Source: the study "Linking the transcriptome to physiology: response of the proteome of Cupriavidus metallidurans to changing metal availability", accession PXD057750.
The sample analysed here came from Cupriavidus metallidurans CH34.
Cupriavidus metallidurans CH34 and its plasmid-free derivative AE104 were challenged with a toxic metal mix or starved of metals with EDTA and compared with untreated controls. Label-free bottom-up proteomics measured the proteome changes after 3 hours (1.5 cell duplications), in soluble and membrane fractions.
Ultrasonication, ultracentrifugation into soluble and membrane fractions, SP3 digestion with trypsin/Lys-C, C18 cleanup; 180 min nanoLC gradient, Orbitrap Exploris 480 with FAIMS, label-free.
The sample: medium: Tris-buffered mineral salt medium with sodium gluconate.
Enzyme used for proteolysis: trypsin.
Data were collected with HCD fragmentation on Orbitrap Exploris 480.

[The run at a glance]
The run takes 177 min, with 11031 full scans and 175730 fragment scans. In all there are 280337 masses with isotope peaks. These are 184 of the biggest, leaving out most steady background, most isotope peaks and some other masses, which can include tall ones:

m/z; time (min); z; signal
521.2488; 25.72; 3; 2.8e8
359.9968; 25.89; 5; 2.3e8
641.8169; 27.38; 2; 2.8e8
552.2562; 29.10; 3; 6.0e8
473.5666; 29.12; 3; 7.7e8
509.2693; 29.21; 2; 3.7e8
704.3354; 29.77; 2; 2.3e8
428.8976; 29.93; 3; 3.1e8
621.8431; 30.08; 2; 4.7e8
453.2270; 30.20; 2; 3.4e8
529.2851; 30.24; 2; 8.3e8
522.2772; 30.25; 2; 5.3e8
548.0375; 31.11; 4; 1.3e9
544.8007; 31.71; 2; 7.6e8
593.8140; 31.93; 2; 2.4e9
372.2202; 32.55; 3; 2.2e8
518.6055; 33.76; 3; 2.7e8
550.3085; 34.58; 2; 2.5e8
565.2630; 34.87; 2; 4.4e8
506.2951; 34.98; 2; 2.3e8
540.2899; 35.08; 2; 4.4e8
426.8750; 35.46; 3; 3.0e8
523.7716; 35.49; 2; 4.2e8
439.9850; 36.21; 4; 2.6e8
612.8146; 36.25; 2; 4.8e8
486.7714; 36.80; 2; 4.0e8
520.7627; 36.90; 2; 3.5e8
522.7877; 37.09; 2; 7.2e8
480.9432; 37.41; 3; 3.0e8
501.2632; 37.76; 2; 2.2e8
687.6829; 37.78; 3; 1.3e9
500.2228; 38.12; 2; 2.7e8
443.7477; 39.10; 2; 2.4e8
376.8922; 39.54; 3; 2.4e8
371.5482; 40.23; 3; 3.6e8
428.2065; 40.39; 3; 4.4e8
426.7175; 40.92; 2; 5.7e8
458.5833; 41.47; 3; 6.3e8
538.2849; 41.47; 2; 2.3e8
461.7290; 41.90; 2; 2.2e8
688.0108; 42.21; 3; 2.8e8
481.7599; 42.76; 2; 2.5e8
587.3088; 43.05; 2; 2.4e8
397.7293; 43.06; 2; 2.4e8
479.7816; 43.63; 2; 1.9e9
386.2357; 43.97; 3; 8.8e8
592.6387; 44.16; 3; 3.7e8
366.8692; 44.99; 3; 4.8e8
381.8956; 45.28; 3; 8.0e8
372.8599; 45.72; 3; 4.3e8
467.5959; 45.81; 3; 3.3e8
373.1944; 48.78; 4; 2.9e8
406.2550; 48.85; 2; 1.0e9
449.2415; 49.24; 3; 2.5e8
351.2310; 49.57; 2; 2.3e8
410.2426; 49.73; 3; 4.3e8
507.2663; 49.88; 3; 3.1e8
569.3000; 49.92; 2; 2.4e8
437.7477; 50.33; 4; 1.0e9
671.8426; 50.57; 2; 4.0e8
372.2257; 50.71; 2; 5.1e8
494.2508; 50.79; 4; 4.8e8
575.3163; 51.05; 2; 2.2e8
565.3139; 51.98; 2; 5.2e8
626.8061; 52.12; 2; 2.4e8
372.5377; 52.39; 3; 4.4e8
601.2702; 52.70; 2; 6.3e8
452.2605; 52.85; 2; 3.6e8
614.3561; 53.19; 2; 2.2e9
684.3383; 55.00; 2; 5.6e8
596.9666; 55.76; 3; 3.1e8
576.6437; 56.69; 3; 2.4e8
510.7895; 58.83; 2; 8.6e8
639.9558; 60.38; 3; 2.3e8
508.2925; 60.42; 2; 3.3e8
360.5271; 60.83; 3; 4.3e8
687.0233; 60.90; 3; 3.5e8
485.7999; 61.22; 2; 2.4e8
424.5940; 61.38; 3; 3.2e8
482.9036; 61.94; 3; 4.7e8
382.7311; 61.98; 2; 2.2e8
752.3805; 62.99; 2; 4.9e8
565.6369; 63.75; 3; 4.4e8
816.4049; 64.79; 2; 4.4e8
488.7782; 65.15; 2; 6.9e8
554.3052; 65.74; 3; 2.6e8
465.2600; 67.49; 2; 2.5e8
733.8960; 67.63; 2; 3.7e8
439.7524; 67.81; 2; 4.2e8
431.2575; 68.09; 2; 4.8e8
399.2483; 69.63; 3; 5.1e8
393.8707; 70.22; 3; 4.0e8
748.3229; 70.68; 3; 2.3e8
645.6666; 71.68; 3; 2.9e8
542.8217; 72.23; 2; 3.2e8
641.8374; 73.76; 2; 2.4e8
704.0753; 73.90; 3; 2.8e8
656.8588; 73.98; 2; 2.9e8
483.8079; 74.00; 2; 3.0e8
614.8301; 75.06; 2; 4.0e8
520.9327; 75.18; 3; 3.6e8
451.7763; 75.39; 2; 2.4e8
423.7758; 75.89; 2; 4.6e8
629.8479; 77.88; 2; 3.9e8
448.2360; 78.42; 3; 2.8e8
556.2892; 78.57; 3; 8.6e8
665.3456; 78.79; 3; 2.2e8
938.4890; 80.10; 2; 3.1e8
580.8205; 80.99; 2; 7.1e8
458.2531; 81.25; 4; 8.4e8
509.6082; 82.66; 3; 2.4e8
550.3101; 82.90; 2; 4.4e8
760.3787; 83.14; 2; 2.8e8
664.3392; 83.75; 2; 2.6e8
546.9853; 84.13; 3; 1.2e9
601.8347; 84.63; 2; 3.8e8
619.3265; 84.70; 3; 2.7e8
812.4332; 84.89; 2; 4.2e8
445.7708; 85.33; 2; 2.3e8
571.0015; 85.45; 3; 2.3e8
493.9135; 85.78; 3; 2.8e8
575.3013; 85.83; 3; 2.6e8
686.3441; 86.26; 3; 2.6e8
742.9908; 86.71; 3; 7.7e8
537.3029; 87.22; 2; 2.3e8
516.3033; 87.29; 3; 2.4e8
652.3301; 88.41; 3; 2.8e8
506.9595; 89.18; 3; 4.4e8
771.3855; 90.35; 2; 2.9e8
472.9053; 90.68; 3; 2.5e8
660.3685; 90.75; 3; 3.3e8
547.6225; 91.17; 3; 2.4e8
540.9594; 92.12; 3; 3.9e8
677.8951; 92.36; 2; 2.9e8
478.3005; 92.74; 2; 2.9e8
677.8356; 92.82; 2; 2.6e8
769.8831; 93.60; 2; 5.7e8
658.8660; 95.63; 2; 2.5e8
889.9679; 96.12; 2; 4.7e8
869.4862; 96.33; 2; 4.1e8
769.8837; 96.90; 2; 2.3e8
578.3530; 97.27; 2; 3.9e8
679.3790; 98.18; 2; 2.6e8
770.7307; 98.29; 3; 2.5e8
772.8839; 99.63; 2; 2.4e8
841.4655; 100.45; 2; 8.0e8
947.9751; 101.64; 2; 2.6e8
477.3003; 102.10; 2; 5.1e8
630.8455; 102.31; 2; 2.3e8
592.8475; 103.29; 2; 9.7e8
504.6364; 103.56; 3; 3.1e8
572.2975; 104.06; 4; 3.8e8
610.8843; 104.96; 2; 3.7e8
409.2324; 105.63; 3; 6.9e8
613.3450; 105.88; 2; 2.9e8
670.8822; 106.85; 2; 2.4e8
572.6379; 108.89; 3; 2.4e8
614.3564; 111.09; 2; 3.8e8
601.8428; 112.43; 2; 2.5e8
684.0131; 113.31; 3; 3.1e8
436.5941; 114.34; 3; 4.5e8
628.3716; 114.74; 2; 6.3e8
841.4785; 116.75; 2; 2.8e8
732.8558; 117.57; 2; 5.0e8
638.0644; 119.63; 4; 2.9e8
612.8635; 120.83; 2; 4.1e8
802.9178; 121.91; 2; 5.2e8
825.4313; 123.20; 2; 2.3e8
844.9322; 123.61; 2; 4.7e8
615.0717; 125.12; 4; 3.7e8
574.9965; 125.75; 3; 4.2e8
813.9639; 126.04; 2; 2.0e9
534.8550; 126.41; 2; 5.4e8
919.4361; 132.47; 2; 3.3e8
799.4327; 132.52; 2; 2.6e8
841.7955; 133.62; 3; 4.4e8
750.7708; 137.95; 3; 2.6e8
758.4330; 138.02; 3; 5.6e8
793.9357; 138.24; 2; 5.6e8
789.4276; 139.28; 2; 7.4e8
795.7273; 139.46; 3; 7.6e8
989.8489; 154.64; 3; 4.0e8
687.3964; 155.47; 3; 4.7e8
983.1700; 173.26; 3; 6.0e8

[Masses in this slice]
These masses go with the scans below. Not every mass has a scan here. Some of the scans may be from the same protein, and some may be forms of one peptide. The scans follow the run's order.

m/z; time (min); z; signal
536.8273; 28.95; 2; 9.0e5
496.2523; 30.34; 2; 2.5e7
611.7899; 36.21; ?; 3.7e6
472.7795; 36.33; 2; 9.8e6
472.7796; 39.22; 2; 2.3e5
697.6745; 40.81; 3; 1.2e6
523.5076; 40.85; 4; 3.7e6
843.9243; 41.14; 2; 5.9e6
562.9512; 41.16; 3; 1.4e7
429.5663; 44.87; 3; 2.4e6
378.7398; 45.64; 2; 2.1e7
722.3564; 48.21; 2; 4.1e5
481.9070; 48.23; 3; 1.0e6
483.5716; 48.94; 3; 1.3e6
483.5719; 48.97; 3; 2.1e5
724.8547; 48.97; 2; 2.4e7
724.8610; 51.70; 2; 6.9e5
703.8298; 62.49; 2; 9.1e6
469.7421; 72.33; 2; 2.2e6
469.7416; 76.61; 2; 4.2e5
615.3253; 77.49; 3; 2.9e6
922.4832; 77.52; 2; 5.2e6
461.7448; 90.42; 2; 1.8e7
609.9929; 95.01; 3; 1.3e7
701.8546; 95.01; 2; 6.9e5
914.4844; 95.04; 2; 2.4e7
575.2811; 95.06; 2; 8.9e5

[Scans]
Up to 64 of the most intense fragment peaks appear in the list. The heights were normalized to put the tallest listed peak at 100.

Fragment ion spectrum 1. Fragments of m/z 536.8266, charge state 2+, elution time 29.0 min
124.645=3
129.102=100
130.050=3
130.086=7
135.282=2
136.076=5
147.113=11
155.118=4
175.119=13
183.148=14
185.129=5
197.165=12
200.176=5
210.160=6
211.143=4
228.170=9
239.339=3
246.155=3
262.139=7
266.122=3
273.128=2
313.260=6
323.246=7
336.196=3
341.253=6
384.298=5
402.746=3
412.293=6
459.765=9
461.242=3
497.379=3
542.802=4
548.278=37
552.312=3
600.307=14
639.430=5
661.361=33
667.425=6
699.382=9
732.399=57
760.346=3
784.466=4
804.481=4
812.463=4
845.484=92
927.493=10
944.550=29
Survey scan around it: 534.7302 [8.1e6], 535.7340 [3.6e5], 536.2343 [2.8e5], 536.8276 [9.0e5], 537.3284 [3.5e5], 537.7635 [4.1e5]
Annotation:
845.48,y9
732.40,y8
548.28,y6
661.36,y7
944.55,y10
175.12,y1
228.17,b2
323.25,b3-H2O
210.16,b2-H2O
341.25,b3
313.26,a3
412.29,b4
185.13,internal LA
200.18,a2
384.30,a4
211.14,b2-NH3
246.16,y2
461.24,y5
Sequence: KVLAISSGAAR (confident)
From: Short-chain alcohol dehydrogenases SDR (Rmet_1035, Q1LPK5)

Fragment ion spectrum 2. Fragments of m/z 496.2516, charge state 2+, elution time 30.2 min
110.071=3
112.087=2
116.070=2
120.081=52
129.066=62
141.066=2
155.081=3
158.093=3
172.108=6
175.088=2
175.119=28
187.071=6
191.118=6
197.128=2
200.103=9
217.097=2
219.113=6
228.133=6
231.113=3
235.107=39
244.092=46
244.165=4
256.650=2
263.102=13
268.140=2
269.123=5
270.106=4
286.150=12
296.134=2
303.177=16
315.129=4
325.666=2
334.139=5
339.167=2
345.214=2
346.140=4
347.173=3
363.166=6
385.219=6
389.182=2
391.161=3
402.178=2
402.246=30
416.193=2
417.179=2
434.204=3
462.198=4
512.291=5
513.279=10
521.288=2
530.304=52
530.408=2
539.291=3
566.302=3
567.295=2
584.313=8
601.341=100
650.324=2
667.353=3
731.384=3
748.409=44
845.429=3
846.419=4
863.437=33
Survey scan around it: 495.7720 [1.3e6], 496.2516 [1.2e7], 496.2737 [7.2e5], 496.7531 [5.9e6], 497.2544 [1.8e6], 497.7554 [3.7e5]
Annotation:
601.34,y5
129.07,b2
120.08,imm(F)
530.30,y4
244.09,b3
748.41,y6
235.11,internal DF-CO
863.44,y7
402.25,y3
175.12,y1
303.18,y2
263.10,internal DF
286.15,y2-NH3
513.28,y4-NH3
200.10,internal AQ
584.31,y5-NH3
191.12,internal FA-CO
172.11,internal AQ-CO
228.13,internal QV
363.17,a4
385.22,y3-NH3
187.07,internal AD
219.11,internal FA
512.29,y4-H2O
334.14,internal ADF
462.20,b5
158.09,y1-NH3
391.16,b4
845.43,y7-H2O
347.17,internal FAQ
731.38,y6-NH3
434.20,a5
112.09,imm(R-NH3)
Sequence: GADFAQVQR (confident)
From: Short-chain alcohol dehydrogenases SDR (Rmet_1035, Q1LPK5)

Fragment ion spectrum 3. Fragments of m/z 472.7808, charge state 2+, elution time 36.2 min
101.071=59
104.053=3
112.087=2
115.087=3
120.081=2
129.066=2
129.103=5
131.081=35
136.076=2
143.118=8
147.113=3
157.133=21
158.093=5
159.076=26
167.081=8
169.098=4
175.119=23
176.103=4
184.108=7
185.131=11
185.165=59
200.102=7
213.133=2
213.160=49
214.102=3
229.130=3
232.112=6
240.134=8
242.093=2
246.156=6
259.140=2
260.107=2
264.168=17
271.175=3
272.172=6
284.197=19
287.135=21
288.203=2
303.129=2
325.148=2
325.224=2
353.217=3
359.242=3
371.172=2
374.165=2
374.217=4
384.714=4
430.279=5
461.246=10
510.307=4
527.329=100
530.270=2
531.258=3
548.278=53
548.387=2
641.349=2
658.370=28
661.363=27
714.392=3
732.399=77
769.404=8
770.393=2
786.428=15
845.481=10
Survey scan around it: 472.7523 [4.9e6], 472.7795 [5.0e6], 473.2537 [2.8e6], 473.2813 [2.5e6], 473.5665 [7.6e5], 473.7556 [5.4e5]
Against scan 1, this peptide measures about 128.09 Da lighter. The peaks in common include that scan's y1, y2, y5, y6, y7, y8 and y9. Moved by the same mass: scan 1's b3 to 213.16 (b2 here), b4 to 284.20 (b3 here).
Annotation:
732.40,y8
185.17,a2
101.07,internal GA-CO
548.28,y6
213.16,b2
661.36,y7
175.12,y1
284.20,b3
845.48,y9
461.25,y5
200.10,internal GAA
246.16,y2
158.09,y1-NH3
374.22,y4
229.13,y2-NH3
714.39,y8-H2O
112.09,imm(R-NH3)
530.27,y6-H2O
129.07,internal GA
303.13,internal SSGA
Sequence: VLAISSGAAR (confident)
From: Short-chain alcohol dehydrogenases SDR (Rmet_1035, Q1LPK5)
Apparently also in the isolation window: SAQMPAAIR/2 at m/z 472.75, with b2 159.08, b3 287.14, y2 288.20, y3 359.24, y4 430.28, y5 527.33, y6 658.37, y7 786.43

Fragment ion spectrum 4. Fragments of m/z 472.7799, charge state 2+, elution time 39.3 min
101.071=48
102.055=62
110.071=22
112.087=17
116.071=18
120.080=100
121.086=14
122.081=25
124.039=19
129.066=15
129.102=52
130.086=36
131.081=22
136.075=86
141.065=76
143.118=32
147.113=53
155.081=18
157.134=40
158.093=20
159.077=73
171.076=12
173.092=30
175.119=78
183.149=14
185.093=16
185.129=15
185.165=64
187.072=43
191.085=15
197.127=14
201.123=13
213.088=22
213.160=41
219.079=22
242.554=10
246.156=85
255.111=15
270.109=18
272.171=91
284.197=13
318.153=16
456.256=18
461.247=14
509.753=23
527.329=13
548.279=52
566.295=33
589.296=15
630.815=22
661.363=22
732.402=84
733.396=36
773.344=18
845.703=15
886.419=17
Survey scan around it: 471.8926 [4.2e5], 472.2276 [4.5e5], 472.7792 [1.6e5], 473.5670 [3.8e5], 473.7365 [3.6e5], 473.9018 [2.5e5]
The same precursor as scan 3, but 3 min later. Recurring here: scan 3's b2, b3, y1, y2, y5, y6, y7 and y8.
Annotation:
246.16,y2
732.40,y8
175.12,y1
185.17,a2
548.28,y6
213.16,b2
661.36,y7
158.09,y1-NH3
112.09,imm(R-NH3)
461.25,y5
284.20,b3
Sequence: VLAISSGAAR (confident)
From: Short-chain alcohol dehydrogenases SDR (Rmet_1035, Q1LPK5)

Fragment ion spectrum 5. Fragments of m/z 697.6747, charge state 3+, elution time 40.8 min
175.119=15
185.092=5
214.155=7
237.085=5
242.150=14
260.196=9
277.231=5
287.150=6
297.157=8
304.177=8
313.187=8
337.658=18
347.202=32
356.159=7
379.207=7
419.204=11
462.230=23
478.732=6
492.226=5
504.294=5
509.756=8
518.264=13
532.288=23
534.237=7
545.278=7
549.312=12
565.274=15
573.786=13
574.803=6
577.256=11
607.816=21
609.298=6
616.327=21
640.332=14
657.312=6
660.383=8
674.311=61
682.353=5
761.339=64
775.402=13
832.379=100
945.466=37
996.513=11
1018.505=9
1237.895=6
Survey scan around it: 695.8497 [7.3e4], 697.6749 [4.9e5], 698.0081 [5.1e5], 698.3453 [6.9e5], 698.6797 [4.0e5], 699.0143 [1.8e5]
Annotation:
832.38,y8
761.34,y7
674.31,y6
945.47,y9
347.20,y3
532.29,b4
462.23,y4
337.66,y6^2+
565.27,b9-NH3^2+
175.12,y1
242.15,internal QL
573.79,b9^2+
775.40,b6
577.26,y5
419.20,b3
1018.51,b8
660.38,b5
509.76,b8^2+
313.19,internal QLA
304.18,b2
214.16,internal QL-CO
379.21,b6-H2O^2+
287.15,b2-NH3
504.29,a4
185.09,internal SP
Sequence: FRDLKDNEQLASPDDTAR (confident)
From: Short-chain alcohol dehydrogenases SDR (Rmet_1035, Q1LPK5)

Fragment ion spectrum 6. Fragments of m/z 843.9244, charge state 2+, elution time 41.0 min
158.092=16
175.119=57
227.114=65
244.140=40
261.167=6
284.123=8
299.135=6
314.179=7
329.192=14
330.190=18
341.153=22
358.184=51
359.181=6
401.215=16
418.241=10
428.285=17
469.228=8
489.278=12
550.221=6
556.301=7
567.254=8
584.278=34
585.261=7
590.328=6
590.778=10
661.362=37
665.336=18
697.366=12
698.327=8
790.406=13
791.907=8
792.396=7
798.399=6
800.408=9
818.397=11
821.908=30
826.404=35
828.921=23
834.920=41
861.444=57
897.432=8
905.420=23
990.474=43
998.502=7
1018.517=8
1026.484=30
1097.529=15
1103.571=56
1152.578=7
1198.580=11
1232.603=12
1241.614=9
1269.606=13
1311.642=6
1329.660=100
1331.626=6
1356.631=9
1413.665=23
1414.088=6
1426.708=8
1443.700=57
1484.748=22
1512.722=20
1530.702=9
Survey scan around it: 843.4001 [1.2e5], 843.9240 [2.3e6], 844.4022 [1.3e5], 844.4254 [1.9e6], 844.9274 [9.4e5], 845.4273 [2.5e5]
Annotation:
1329.66,y13
227.11,b2-NH3
175.12,y1
861.44,y9
1443.70,y14
1103.57,y11
358.18,b3
990.47,y10
834.92,parent-H2O^2+
244.14,b2
661.36,y7
826.40,b7
584.28,b5
1026.48,b9
1413.67,b14
341.15,b3-NH3
1512.72,b15
665.34,y13^2+
330.19,a3
401.22,y4-NH3
158.09,y1-NH3
1097.53,b10
1269.61,b12
790.41,y8
1232.60,y12
697.37,b6
489.28,y5
1198.58,b11
590.78,b11-H2O^2+
418.24,y4
1356.63,b13
800.41,y15^2+
1241.61,a12
897.43,b8
567.25,b5-NH3
698.33,b14-H2O^2+
791.91,y15-NH3^2+
469.23,internal PELE
314.18,y3-NH3
1311.64,y13-H2O
590.33,y6
Sequence: SRNPELEAEATASGVR (confident)
From: Short-chain alcohol dehydrogenases SDR (Rmet_1035, Q1LPK5)

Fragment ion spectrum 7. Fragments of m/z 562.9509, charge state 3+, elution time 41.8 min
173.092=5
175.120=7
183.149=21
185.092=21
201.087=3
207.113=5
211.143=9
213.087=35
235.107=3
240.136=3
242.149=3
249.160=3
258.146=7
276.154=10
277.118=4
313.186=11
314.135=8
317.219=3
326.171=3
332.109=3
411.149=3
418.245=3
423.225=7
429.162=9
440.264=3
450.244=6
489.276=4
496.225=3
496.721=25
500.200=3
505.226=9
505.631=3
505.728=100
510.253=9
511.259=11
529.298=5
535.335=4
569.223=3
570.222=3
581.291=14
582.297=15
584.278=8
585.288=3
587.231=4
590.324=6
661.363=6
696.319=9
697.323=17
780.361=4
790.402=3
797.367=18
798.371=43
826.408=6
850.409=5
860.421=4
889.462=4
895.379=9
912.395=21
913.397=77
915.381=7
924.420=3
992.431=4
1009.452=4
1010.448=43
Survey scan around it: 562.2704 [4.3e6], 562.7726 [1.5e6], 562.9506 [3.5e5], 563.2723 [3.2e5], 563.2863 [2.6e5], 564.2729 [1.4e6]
Same neutral mass as scan 6, in a different charge state. The peaks in common include scan 6's b5, b7, y1, y4, y5, y6, y7 and y8.
Annotation:
505.23,b9-NH3^2+
584.28,b5
175.12,y1
590.32,y6
826.41,b7
661.36,y7
489.28,y5
1009.45,b9-NH3
418.25,y4
790.40,y8
Sequence: SRNPELEAEATASGVR (fairly confident)
From: Short-chain alcohol dehydrogenases SDR (Rmet_1035, Q1LPK5)
Apparently also in the isolation window: LPDTDASFEK/2 at m/z 561.77, with b2 211.14, y2 276.15, b3 326.17, y3 423.23, y4 510.25, y5 581.29, y6 696.32, y7 797.37, y8 912.40

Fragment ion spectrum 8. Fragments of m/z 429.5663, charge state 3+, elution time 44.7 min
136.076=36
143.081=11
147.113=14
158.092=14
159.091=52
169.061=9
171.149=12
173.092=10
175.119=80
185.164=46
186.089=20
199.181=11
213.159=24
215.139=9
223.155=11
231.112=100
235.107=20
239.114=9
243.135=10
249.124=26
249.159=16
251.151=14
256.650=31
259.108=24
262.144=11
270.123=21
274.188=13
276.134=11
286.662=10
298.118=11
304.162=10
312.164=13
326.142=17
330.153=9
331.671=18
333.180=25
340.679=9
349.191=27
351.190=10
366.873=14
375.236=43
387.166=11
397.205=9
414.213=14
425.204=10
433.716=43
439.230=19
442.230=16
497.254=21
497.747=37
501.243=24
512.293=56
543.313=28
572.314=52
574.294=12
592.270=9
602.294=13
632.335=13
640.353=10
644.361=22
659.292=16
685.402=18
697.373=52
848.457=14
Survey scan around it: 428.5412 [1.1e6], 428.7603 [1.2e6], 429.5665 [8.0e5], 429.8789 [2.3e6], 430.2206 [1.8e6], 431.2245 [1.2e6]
Annotation:
175.12,y1
572.31,y6
697.37,b6-H2O
136.08,imm(Y)
349.19,b6-H2O^2+
439.23,b4
685.40,y7
326.14,b3
366.87,y10^3+
848.46,y8
158.09,y1-NH3
414.21,internal HLY
602.29,b5
574.29,a5
286.66,y6^2+
Sequence: STHLYIVT[Dehydrated]GASR (leaning) or STHLYIVTGAS[Dehydrated]R (doubtful)
From: Short-chain alcohol dehydrogenases SDR (Rmet_1035, Q1LPK5)

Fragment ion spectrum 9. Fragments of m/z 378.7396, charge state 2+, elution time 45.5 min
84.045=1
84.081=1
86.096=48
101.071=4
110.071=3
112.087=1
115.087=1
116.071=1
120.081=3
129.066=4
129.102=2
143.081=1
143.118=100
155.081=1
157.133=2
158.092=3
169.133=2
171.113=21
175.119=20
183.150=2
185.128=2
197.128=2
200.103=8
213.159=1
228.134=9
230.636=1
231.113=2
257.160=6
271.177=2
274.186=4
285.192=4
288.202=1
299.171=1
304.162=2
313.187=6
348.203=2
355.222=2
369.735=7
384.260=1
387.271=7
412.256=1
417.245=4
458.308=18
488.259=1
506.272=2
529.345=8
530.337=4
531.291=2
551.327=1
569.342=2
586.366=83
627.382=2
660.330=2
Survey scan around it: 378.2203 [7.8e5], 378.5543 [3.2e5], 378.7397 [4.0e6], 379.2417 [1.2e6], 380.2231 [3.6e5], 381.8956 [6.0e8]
Annotation:
143.12,a2
586.37,y6
86.10,imm(L/I)
171.11,b2
175.12,y1
458.31,y4
228.13,b3
529.35,y5
200.10,internal GAA
369.74,parent-H2O^2+
387.27,y3
257.16,y2-NH3
313.19,internal LGAA
274.19,y2
101.07,internal GA-CO
129.07,internal GA
158.09,y1-NH3
569.34,y6-NH3
271.18,a4
157.13,internal AL-CO
185.13,internal AL
213.16,internal LV
299.17,b4
112.09,imm(R-NH3)
115.09,internal AA-CO
143.08,internal AA
Sequence: GLGAALVR (confident)
From: Short-chain alcohol dehydrogenases SDR (Rmet_1035, Q1LPK5)
Apparently also in the isolation window: PIHASPLLER/3 at m/z 378.22, with y2 304.16, b3 348.20, y3 417.25, b5 506.27, y5 627.38

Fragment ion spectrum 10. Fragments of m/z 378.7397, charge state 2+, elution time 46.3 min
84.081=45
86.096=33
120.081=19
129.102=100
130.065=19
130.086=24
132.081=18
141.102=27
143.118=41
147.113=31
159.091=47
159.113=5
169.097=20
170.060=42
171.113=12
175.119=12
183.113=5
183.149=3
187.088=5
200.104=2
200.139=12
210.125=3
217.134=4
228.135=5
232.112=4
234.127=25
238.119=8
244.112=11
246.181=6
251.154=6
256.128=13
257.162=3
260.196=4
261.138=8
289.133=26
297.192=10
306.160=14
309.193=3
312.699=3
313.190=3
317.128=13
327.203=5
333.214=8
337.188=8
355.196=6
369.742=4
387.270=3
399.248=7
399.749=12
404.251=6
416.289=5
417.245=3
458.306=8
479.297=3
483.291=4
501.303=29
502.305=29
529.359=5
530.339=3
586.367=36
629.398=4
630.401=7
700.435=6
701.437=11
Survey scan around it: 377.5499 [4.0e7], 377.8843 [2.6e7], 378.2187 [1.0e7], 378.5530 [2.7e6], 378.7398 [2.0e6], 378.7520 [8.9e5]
Same precursor as scan 9. Recurring here: that scan's b2, b3, y1, y3, y4 and y6.
Annotation:
143.12,a2
586.37,y6
86.10,imm(L/I)
175.12,y1
171.11,b2
200.14,a3
458.31,y4
228.14,b3
483.29,b6
387.27,y3
210.13,b3-H2O
257.16,y2-NH3
Sequence: GLGAALVR (confident)
From: Short-chain alcohol dehydrogenases SDR (Rmet_1035, Q1LPK5)
Apparently also in the isolation window: WFPAKPASVK/3 at m/z 377.55, with y1 147.11, y2 246.18, y3 333.21, y4 404.25, y5 501.30, y6 629.40, y7 700.44

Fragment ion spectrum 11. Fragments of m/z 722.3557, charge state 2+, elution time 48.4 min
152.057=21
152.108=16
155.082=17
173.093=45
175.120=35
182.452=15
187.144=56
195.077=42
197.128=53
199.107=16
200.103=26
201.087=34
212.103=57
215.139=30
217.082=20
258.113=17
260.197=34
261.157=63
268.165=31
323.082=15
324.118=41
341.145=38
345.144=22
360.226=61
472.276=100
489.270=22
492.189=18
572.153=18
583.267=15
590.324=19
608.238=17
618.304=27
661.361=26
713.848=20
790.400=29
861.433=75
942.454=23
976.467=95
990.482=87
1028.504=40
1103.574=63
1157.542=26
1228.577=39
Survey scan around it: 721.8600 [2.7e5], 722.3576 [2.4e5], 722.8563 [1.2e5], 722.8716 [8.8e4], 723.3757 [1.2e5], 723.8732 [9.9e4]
Compared with scan 7, the neutral mass is about 243.13 Da lighter. Shared peaks include that scan's y1, y5, y6, y7 and y8. Moved by the same mass: that scan's b5 to 341.15 (b3 here), b7 to 583.27 (b5 here).
Annotation:
990.48,y10
861.43,y9
1103.57,y11
212.10,b2
195.08,b2-NH3
324.12,b3-NH3
341.15,b3
175.12,y1
790.40,y8
661.36,y7
489.27,y5
713.85,parent-NH3^2+
590.32,y6
583.27,b5
Sequence: NPELEAEATASGVR (confident)
From: Short-chain alcohol dehydrogenases SDR (Rmet_1035, Q1LPK5)

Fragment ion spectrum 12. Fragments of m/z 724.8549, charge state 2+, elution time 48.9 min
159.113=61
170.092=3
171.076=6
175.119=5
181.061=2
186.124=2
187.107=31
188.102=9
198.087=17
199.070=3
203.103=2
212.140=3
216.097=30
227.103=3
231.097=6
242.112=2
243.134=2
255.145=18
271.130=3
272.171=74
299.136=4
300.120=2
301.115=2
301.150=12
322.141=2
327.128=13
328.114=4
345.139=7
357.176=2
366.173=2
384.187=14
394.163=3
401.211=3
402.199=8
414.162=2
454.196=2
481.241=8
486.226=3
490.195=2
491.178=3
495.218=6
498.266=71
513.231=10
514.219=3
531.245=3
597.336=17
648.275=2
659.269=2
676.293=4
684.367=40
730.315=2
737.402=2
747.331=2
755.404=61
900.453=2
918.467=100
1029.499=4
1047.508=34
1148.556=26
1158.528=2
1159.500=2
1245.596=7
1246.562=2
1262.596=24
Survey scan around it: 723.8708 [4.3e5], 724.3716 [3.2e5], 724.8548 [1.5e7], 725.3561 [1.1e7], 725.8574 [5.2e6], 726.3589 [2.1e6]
Annotation:
918.47,y8
272.17,y2
498.27,y4
159.11,a2
755.40,y7
684.37,y6
1047.51,y9
187.11,b2
216.10,internal NT
1148.56,y10
1262.60,y11
255.15,y2-NH3
198.09,internal NT-H2O
597.34,y5
384.19,b4-H2O
327.13,internal NTE-H2O
301.15,b3
513.23,b5-H2O
188.10,internal NT-CO
481.24,y4-NH3
402.20,b4
345.14,internal NTE
231.10,internal TE
175.12,y1
1029.50,y9-H2O
676.29,b6-H2O
227.10,internal PE
401.21,y3
531.25,b5
394.16,internal TEY
203.10,internal TE-CO
900.45,y8-H2O
747.33,b7-H2O
322.14,internal YAS
Sequence: SVNTEYASVPEPR (confident)
From: Short-chain alcohol dehydrogenases SDR (Rmet_1035, Q1LPK5)

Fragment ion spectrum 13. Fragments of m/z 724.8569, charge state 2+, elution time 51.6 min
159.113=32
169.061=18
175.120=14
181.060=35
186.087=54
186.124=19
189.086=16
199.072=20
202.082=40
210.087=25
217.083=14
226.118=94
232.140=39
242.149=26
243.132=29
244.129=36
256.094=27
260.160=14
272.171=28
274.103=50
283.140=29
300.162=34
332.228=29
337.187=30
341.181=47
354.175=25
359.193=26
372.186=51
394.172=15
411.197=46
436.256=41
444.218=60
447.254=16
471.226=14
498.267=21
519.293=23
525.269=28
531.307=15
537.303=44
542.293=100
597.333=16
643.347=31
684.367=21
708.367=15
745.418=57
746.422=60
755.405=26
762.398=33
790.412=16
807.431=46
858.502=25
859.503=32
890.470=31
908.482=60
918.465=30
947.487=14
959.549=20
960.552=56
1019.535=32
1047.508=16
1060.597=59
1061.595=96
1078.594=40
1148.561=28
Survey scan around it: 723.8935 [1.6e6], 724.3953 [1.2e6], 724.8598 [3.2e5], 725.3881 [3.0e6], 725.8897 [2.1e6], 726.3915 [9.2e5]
The same precursor as scan 12, but 3 min later. Shared peaks include that scan's y2, y4, y5, y6, y7, y8, y9 and y10.
Annotation:
159.11,a2
918.47,y8
283.14,b3-H2O
272.17,y2
1148.56,y10
755.41,y7
498.27,y4
684.37,y6
597.33,y5
1047.51,y9
175.12,y1
Sequence: SVNTEYASVPEPR (fairly confident)
From: Short-chain alcohol dehydrogenases SDR (Rmet_1035, Q1LPK5)
Apparently also in the isolation window: DKQPPAAVTPQGQL/2 at m/z 725.39, with b2 244.13, y2 260.16, b3 372.19, y5 542.29, b7 708.37, b8 807.43, b9 908.48, y11 1078.59

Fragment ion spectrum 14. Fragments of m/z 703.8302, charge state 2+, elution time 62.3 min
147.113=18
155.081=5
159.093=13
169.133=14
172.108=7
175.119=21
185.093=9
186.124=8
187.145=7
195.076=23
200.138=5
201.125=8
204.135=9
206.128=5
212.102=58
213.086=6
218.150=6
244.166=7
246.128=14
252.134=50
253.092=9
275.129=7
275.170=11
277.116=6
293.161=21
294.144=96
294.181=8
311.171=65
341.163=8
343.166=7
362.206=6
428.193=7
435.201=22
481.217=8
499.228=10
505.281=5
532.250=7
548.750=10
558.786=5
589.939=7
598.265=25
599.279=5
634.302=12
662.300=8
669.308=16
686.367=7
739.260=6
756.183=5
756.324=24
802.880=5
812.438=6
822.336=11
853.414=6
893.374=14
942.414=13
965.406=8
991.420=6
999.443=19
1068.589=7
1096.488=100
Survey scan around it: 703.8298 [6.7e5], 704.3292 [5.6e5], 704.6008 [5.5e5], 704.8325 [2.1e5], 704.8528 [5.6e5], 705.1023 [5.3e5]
Annotation:
1096.49,y10
294.14,b3-NH3
311.17,b3
212.10,b2
598.27,y5
756.32,y7
195.08,b2-NH3
435.20,y4
293.16,b3-H2O
999.44,y9
147.11,y1
669.31,y6
159.09,imm(W)
942.41,y8
634.30,b6-NH3
275.17,y3
499.23,internal PGWSA
548.75,y10^2+
204.14,y2
341.16,internal PGW
186.12,y2-H2O
294.18,internal PVP
428.19,internal PGWS
155.08,internal PG
Sequence: NPVPGWSAYC[Carbamidomethyl]AGK (confident)
From: Short-chain alcohol dehydrogenases SDR (Rmet_1035, Q1LPK5)

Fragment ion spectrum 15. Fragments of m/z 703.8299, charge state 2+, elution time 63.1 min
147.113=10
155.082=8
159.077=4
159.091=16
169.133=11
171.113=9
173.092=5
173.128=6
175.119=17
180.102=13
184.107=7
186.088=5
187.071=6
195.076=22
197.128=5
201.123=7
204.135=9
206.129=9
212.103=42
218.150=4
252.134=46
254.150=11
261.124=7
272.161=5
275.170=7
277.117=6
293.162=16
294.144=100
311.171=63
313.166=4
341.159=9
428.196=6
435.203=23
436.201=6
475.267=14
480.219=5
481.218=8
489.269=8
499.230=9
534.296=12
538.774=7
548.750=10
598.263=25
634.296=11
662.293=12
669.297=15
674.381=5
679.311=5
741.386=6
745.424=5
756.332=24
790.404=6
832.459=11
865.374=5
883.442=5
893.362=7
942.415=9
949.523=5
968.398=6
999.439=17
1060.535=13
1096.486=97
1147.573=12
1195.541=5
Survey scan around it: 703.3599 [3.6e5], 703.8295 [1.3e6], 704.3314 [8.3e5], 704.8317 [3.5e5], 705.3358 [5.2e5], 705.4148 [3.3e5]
Same precursor as scan 14. Recurring here: scan 14's y4, y5, y6, y7, y8, y9, y10 and y10^2+.
Annotation:
294.14,b3-NH3
1096.49,y10
311.17,b3
212.10,b2
598.26,y5
756.33,y7
435.20,y4
195.08,b2-NH3
999.44,y9
159.09,imm(W)
293.16,b3-H2O
669.30,y6
662.29,internal PGWSAY
254.15,internal VPG
169.13,internal PV-CO
634.30,b6-NH3
548.75,y10^2+
147.11,y1
942.42,y8
499.23,internal PGWSA
341.16,internal PGW
204.14,y2
155.08,internal PG
275.17,y3
184.11,a2
428.20,internal PGWS
197.13,internal PV
1195.54,y11
159.08,internal SA
Sequence: NPVPGWSAYC[Carbamidomethyl]AGK (confident)
From: Short-chain alcohol dehydrogenases SDR (Rmet_1035, Q1LPK5)

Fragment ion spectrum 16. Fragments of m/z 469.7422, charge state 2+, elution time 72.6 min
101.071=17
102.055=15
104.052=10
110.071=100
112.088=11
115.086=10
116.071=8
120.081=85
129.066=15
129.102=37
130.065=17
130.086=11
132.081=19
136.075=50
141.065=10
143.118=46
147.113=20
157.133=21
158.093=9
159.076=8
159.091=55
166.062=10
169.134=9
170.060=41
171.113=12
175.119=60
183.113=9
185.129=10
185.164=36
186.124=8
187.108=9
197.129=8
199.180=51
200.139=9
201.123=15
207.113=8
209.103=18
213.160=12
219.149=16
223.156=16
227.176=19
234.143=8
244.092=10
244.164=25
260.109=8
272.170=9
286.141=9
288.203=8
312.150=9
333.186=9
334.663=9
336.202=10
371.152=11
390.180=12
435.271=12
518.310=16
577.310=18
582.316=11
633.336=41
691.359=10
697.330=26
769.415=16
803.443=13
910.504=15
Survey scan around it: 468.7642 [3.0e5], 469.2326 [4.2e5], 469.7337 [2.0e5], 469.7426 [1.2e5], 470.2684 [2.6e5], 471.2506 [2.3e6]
Annotation:
120.08,imm(F)
175.12,y1
633.34,y5-CH4SO
697.33,y5
101.07,a2
518.31,y4-CH4SO
129.07,b2
803.44,y7-CH4SO
435.27,y3
112.09,imm(R-NH3)
104.05,imm(M)
158.09,y1-NH3
286.14,internal GLD
288.20,y2
Sequence: AGLDM[Oxidation]FIR (confident)
From: Short-chain alcohol dehydrogenases SDR (Rmet_1035, Q1LPK5)

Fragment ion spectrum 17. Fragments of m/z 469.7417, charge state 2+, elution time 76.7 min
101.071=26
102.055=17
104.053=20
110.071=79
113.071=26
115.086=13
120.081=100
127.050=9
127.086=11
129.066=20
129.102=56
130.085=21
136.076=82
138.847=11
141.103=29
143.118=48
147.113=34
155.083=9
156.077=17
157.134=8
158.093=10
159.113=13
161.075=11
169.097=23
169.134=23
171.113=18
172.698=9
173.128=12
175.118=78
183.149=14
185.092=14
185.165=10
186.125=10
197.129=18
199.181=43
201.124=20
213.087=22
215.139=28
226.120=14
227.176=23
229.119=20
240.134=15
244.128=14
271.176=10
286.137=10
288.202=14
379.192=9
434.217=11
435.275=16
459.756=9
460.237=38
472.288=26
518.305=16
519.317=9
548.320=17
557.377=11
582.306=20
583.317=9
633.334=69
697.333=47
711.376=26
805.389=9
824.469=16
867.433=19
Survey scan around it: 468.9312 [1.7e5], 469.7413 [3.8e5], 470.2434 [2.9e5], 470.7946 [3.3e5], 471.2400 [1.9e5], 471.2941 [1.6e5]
Same precursor as scan 16, but 4 min later. Recurring here: that scan's b2, y1, y2, y3 and y5.
Annotation:
120.08,imm(F)
175.12,y1
633.33,y5-CH4SO
697.33,y5
101.07,a2
104.05,imm(M)
582.31,y4
129.07,b2
867.43,y7
518.31,y4-CH4SO
435.28,y3
288.20,y2
434.22,y7^2+
271.18,y2-NH3
286.14,internal GLD
158.09,y1-NH3
Sequence: AGLDM[Oxidation]FIR (confident)
From: Short-chain alcohol dehydrogenases SDR (Rmet_1035, Q1LPK5)

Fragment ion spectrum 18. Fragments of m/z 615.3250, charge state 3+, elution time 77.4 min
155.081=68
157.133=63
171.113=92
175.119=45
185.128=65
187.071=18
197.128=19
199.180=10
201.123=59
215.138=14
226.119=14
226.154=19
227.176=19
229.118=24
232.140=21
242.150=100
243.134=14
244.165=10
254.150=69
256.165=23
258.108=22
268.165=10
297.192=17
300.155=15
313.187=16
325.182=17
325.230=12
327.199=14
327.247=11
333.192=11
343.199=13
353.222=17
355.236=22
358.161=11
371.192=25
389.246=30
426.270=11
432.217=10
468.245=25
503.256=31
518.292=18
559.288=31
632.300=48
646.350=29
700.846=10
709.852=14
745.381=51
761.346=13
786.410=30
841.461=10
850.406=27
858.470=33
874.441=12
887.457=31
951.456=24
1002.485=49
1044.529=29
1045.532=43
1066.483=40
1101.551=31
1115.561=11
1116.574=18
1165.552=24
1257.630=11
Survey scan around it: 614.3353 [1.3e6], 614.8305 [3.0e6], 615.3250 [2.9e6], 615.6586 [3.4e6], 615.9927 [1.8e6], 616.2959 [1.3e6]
Annotation:
242.15,b3
171.11,b2
254.15,internal PGV
1002.49,y9-CH4SO
175.12,y1
1066.48,y9
887.46,y8-CH4SO
1101.55,y10-CH4SO
389.25,y3
786.41,y7-CH4SO
646.35,y5
850.41,y7
468.25,internal PGVVD
1165.55,y10
951.46,y8
256.17,internal ALA
355.24,b4
518.29,y4
709.85,y13^2+
226.12,internal APG
426.27,b5
700.85,y13-H2O^2+
Sequence: AVALAPGVVDTGM[Oxidation]QETIR (confident)
From: Short-chain alcohol dehydrogenases SDR (Rmet_1035, Q1LPK5)
Apparently also in the isolation window: LAGELLEAAEGR/2 at m/z 614.83, with b2 185.13, y2 232.14, b4 371.19, y4 432.22, y5 503.26, y6 632.30, y7 745.38, y8 858.47, y10 1044.53

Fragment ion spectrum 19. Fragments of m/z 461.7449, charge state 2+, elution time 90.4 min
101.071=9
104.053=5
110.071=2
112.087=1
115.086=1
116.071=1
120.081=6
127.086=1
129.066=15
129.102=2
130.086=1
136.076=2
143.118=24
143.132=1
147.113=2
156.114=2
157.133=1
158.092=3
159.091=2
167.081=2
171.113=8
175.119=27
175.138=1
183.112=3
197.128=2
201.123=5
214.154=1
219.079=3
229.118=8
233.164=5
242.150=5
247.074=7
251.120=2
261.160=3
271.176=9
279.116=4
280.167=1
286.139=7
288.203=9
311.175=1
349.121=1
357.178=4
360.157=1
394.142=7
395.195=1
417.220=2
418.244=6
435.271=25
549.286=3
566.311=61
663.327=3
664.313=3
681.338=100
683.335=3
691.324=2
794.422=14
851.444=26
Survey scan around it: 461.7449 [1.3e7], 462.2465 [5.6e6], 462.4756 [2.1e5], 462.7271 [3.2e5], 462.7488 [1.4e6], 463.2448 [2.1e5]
Against scan 17, this peptide measures about 15.99 Da lighter. Shared peaks include scan 17's b2, y1, y2 and y3. Shifted by that mass: that scan's y4 to 566.31, y5 to 681.34, y7 to 851.44.
Annotation:
681.34,y5
566.31,y4
175.12,y1
851.44,y7
435.27,y3
143.12,internal GL-CO
129.07,b2
794.42,y6
288.20,y2
101.07,a2
271.18,y2-NH3
229.12,internal LD
171.11,internal GL
394.14,internal DMF
286.14,internal GLD
247.07,internal DM
120.08,imm(F)
418.24,y3-NH3
242.15,b3
201.12,internal LD-CO
233.16,internal FI-CO
104.05,imm(M)
279.12,internal MF
357.18,b4
219.08,internal DM-CO
663.33,y5-H2O
664.31,y5-NH3
158.09,y1-NH3
549.29,y4-NH3
261.16,internal FI
251.12,internal MF-CO
417.22,y7-H2O^2+
112.09,imm(R-NH3)
360.16,internal LDM
214.15,a3
Sequence: AGLDMFIR (confident)
From: Short-chain alcohol dehydrogenases SDR (Rmet_1035, Q1LPK5)

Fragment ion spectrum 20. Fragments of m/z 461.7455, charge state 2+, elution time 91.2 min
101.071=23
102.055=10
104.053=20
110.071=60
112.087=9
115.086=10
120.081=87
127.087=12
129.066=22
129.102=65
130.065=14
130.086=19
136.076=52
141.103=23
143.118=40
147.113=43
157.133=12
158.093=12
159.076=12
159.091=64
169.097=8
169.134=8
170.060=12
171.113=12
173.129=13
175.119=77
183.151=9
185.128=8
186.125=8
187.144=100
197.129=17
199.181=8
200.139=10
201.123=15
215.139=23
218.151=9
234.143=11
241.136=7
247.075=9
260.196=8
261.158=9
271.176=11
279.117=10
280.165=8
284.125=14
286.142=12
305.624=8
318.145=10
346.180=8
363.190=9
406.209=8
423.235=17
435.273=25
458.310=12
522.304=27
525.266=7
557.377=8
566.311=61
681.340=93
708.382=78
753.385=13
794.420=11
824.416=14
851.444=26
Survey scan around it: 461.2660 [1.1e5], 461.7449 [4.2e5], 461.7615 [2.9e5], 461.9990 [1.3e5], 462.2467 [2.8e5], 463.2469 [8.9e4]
Same precursor as scan 19. Shared peaks include that scan's b2, y1, y3, y4, y5, y6 and y7.
Annotation:
681.34,y5
120.08,imm(F)
175.12,y1
566.31,y4
851.44,y7
435.27,y3
101.07,a2
129.07,b2
104.05,imm(M)
158.09,y1-NH3
286.14,internal GLD
794.42,y6
271.18,y2-NH3
112.09,imm(R-NH3)
Sequence: AGLDMFIR (confident)
From: Short-chain alcohol dehydrogenases SDR (Rmet_1035, Q1LPK5)

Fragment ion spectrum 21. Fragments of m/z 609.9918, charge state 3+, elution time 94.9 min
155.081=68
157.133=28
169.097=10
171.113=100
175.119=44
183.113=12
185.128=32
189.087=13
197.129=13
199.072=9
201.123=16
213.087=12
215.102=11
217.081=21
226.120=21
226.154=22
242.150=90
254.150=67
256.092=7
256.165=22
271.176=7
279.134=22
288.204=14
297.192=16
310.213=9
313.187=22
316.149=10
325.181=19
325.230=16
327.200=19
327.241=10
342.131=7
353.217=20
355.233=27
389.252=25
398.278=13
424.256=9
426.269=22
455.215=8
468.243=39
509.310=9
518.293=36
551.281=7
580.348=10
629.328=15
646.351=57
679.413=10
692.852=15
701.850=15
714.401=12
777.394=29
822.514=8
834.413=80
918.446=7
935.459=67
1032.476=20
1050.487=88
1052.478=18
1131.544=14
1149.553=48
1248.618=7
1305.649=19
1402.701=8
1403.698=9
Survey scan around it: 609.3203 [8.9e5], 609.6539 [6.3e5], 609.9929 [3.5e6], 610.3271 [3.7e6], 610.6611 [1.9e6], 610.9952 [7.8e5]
Relative to scan 18, the neutral mass is about 16.00 Da lighter. Shared peaks include that scan's b2, b3, b4, b5, y1, y3, y4 and y5. Shifted by that mass, divided by the ion's charge: scan 18's y7 to 834.41, y8 to 935.46, y9 to 1050.49, y10 to 1149.55, y13^2+ to 701.85.
Annotation:
171.11,b2
242.15,b3
1050.49,y9
834.41,y7
155.08,internal PG
935.46,y8
254.15,internal PGV
646.35,y5
1149.55,y10
175.12,y1
468.24,internal PGVVD
518.29,y4
185.13,internal AL
777.39,y6
157.13,internal AL-CO
355.23,b4
389.25,y3
426.27,b5
256.17,internal ALA
217.08,internal DT
226.12,internal APG
353.22,internal ALAP
1032.48,y9-H2O
1305.65,y12
629.33,y5-NH3
701.85,y13^2+
692.85,y13-H2O^2+
288.20,y2
1131.54,y10-H2O
398.28,a5
189.09,internal DT-CO
215.10,internal VD
316.15,internal VDT
327.24,a4
679.41,b8
580.35,b7
169.10,internal AP
199.07,internal DT-H2O
1403.70,y13 iso1
1402.70,y13
271.18,y2-NH3
1248.62,y11
918.45,y8-NH3
Sequence: AVALAPGVVDTGMQETIR (confident)
From: Short-chain alcohol dehydrogenases SDR (Rmet_1035, Q1LPK5)

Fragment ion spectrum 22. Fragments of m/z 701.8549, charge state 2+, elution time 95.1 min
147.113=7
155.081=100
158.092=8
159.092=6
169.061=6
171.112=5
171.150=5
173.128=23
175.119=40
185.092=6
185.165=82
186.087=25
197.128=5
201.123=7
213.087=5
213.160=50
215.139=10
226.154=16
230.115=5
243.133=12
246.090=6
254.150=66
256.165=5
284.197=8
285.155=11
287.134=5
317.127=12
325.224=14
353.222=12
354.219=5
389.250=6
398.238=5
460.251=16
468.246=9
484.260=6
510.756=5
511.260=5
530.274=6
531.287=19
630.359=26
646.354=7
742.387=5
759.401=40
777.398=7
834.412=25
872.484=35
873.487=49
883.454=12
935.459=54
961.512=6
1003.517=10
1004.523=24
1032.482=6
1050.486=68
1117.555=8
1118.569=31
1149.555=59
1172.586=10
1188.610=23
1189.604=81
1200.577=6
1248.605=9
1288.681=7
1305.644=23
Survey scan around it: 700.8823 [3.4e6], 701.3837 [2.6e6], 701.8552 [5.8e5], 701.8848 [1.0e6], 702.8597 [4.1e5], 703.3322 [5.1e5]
Against scan 21, the neutral mass is about 425.26 Da lighter. The two peak together, so the shorter may have broken off the longer in the ion source. Recurring here: scan 21's y3, y5, y6, y7, y8, y9, y10 and y12. Moved by the same mass: that scan's b8 to 254.15 (b3 here).
Annotation:
155.08,b2
1050.49,y9
254.15,b3
1149.56,y10
935.46,y8
175.12,y1
834.41,y7
1305.64,y12
226.15,a3
325.22,a4
353.22,b4
317.13,internal GMQ
215.14,internal TI
468.25,b5
158.09,y1-NH3
777.40,y6
646.35,y5
1032.48,y9-H2O
389.25,y3
197.13,internal TI-H2O
256.17,internal GVV
Sequence: PGVVDTGMQETIR (confident)
From: Short-chain alcohol dehydrogenases SDR (Rmet_1035, Q1LPK5)

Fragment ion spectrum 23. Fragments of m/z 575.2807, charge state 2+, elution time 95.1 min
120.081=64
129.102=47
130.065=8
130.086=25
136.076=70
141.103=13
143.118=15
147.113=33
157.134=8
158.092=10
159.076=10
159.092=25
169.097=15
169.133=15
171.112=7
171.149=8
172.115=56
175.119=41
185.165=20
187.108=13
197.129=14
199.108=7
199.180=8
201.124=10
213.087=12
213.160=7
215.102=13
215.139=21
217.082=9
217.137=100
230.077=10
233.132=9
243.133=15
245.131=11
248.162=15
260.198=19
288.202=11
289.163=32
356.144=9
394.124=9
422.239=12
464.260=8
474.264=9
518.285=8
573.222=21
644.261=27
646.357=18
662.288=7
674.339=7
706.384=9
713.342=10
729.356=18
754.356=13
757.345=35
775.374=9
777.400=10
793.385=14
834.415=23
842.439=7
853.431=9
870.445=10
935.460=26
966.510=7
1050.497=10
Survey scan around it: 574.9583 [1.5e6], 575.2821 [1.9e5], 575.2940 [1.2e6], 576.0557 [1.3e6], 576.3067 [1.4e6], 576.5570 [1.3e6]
Relative to scan 22, the neutral mass is about 253.15 Da lighter. Shared peaks include that scan's y1, y5, y6, y7, y8 and y9. Shifted by that mass: that scan's b5 to 215.10 (b2 here).
Annotation:
175.12,y1
935.46,y8
834.42,y7
646.36,y5
215.10,b2
187.11,a2
288.20,y2
1050.50,y9
777.40,y6
158.09,y1-NH3
Sequence: VDTGMQETIR (confident)
From: Short-chain alcohol dehydrogenases SDR (Rmet_1035, Q1LPK5)

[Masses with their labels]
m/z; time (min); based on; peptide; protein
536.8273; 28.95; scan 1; KVLAISSGAAR; Short-chain alcohol dehydrogenases SDR (Q1LPK5)
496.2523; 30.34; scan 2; GADFAQVQR; Short-chain alcohol dehydrogenases SDR (Q1LPK5)
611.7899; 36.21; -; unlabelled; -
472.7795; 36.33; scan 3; VLAISSGAAR; Short-chain alcohol dehydrogenases SDR (Q1LPK5)
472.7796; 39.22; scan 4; VLAISSGAAR; Short-chain alcohol dehydrogenases SDR (Q1LPK5)
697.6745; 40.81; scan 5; FRDLKDNEQLASPDDTAR; Short-chain alcohol dehydrogenases SDR (Q1LPK5)
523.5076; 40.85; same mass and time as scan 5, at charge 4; FRDLKDNEQLASPDDTAR; Short-chain alcohol dehydrogenases SDR (Q1LPK5)
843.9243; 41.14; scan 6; SRNPELEAEATASGVR; Short-chain alcohol dehydrogenases SDR (Q1LPK5)
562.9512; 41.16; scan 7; SRNPELEAEATASGVR; Short-chain alcohol dehydrogenases SDR (Q1LPK5)
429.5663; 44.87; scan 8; STHLYIVT[Dehydrated]GASR (site uncertain); Short-chain alcohol dehydrogenases SDR (Q1LPK5)
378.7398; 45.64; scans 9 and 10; GLGAALVR; Short-chain alcohol dehydrogenases SDR (Q1LPK5)
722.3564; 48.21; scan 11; NPELEAEATASGVR; Short-chain alcohol dehydrogenases SDR (Q1LPK5)
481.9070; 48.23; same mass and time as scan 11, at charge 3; NPELEAEATASGVR; Short-chain alcohol dehydrogenases SDR (Q1LPK5)
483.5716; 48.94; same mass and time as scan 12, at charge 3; SVNTEYASVPEPR; Short-chain alcohol dehydrogenases SDR (Q1LPK5)
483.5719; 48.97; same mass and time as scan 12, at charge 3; SVNTEYASVPEPR; Short-chain alcohol dehydrogenases SDR (Q1LPK5)
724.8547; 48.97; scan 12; SVNTEYASVPEPR; Short-chain alcohol dehydrogenases SDR (Q1LPK5)
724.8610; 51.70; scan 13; SVNTEYASVPEPR; Short-chain alcohol dehydrogenases SDR (Q1LPK5)
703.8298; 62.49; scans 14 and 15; NPVPGWSAYC[Carbamidomethyl]AGK; Short-chain alcohol dehydrogenases SDR (Q1LPK5)
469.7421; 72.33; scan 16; AGLDM[Oxidation]FIR; Short-chain alcohol dehydrogenases SDR (Q1LPK5)
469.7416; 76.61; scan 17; AGLDM[Oxidation]FIR; Short-chain alcohol dehydrogenases SDR (Q1LPK5)
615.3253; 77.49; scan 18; AVALAPGVVDTGM[Oxidation]QETIR; Short-chain alcohol dehydrogenases SDR (Q1LPK5)
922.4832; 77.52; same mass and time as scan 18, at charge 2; AVALAPGVVDTGM[Oxidation]QETIR; Short-chain alcohol dehydrogenases SDR (Q1LPK5)
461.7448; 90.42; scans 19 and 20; AGLDMFIR; Short-chain alcohol dehydrogenases SDR (Q1LPK5)
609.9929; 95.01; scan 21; AVALAPGVVDTGMQETIR; Short-chain alcohol dehydrogenases SDR (Q1LPK5)
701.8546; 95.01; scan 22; PGVVDTGMQETIR; Short-chain alcohol dehydrogenases SDR (Q1LPK5)
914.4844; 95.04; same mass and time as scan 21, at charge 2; AVALAPGVVDTGMQETIR; Short-chain alcohol dehydrogenases SDR (Q1LPK5)
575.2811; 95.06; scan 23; VDTGMQETIR; Short-chain alcohol dehydrogenases SDR (Q1LPK5)

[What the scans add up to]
- Scans 1, 2, 3, 4, 5, 6, 7, 8, 9, 10, 11, 12, 13, 14, 15, 16, 17, 18, 19, 20, 21, 22 and 23: 14 peptides of Short-chain alcohol dehydrogenases SDR (Rmet_1035, Q1LPK5). These scans cover residues 8-27, 42-57, 142-186 and 190-234 of its 256 residues.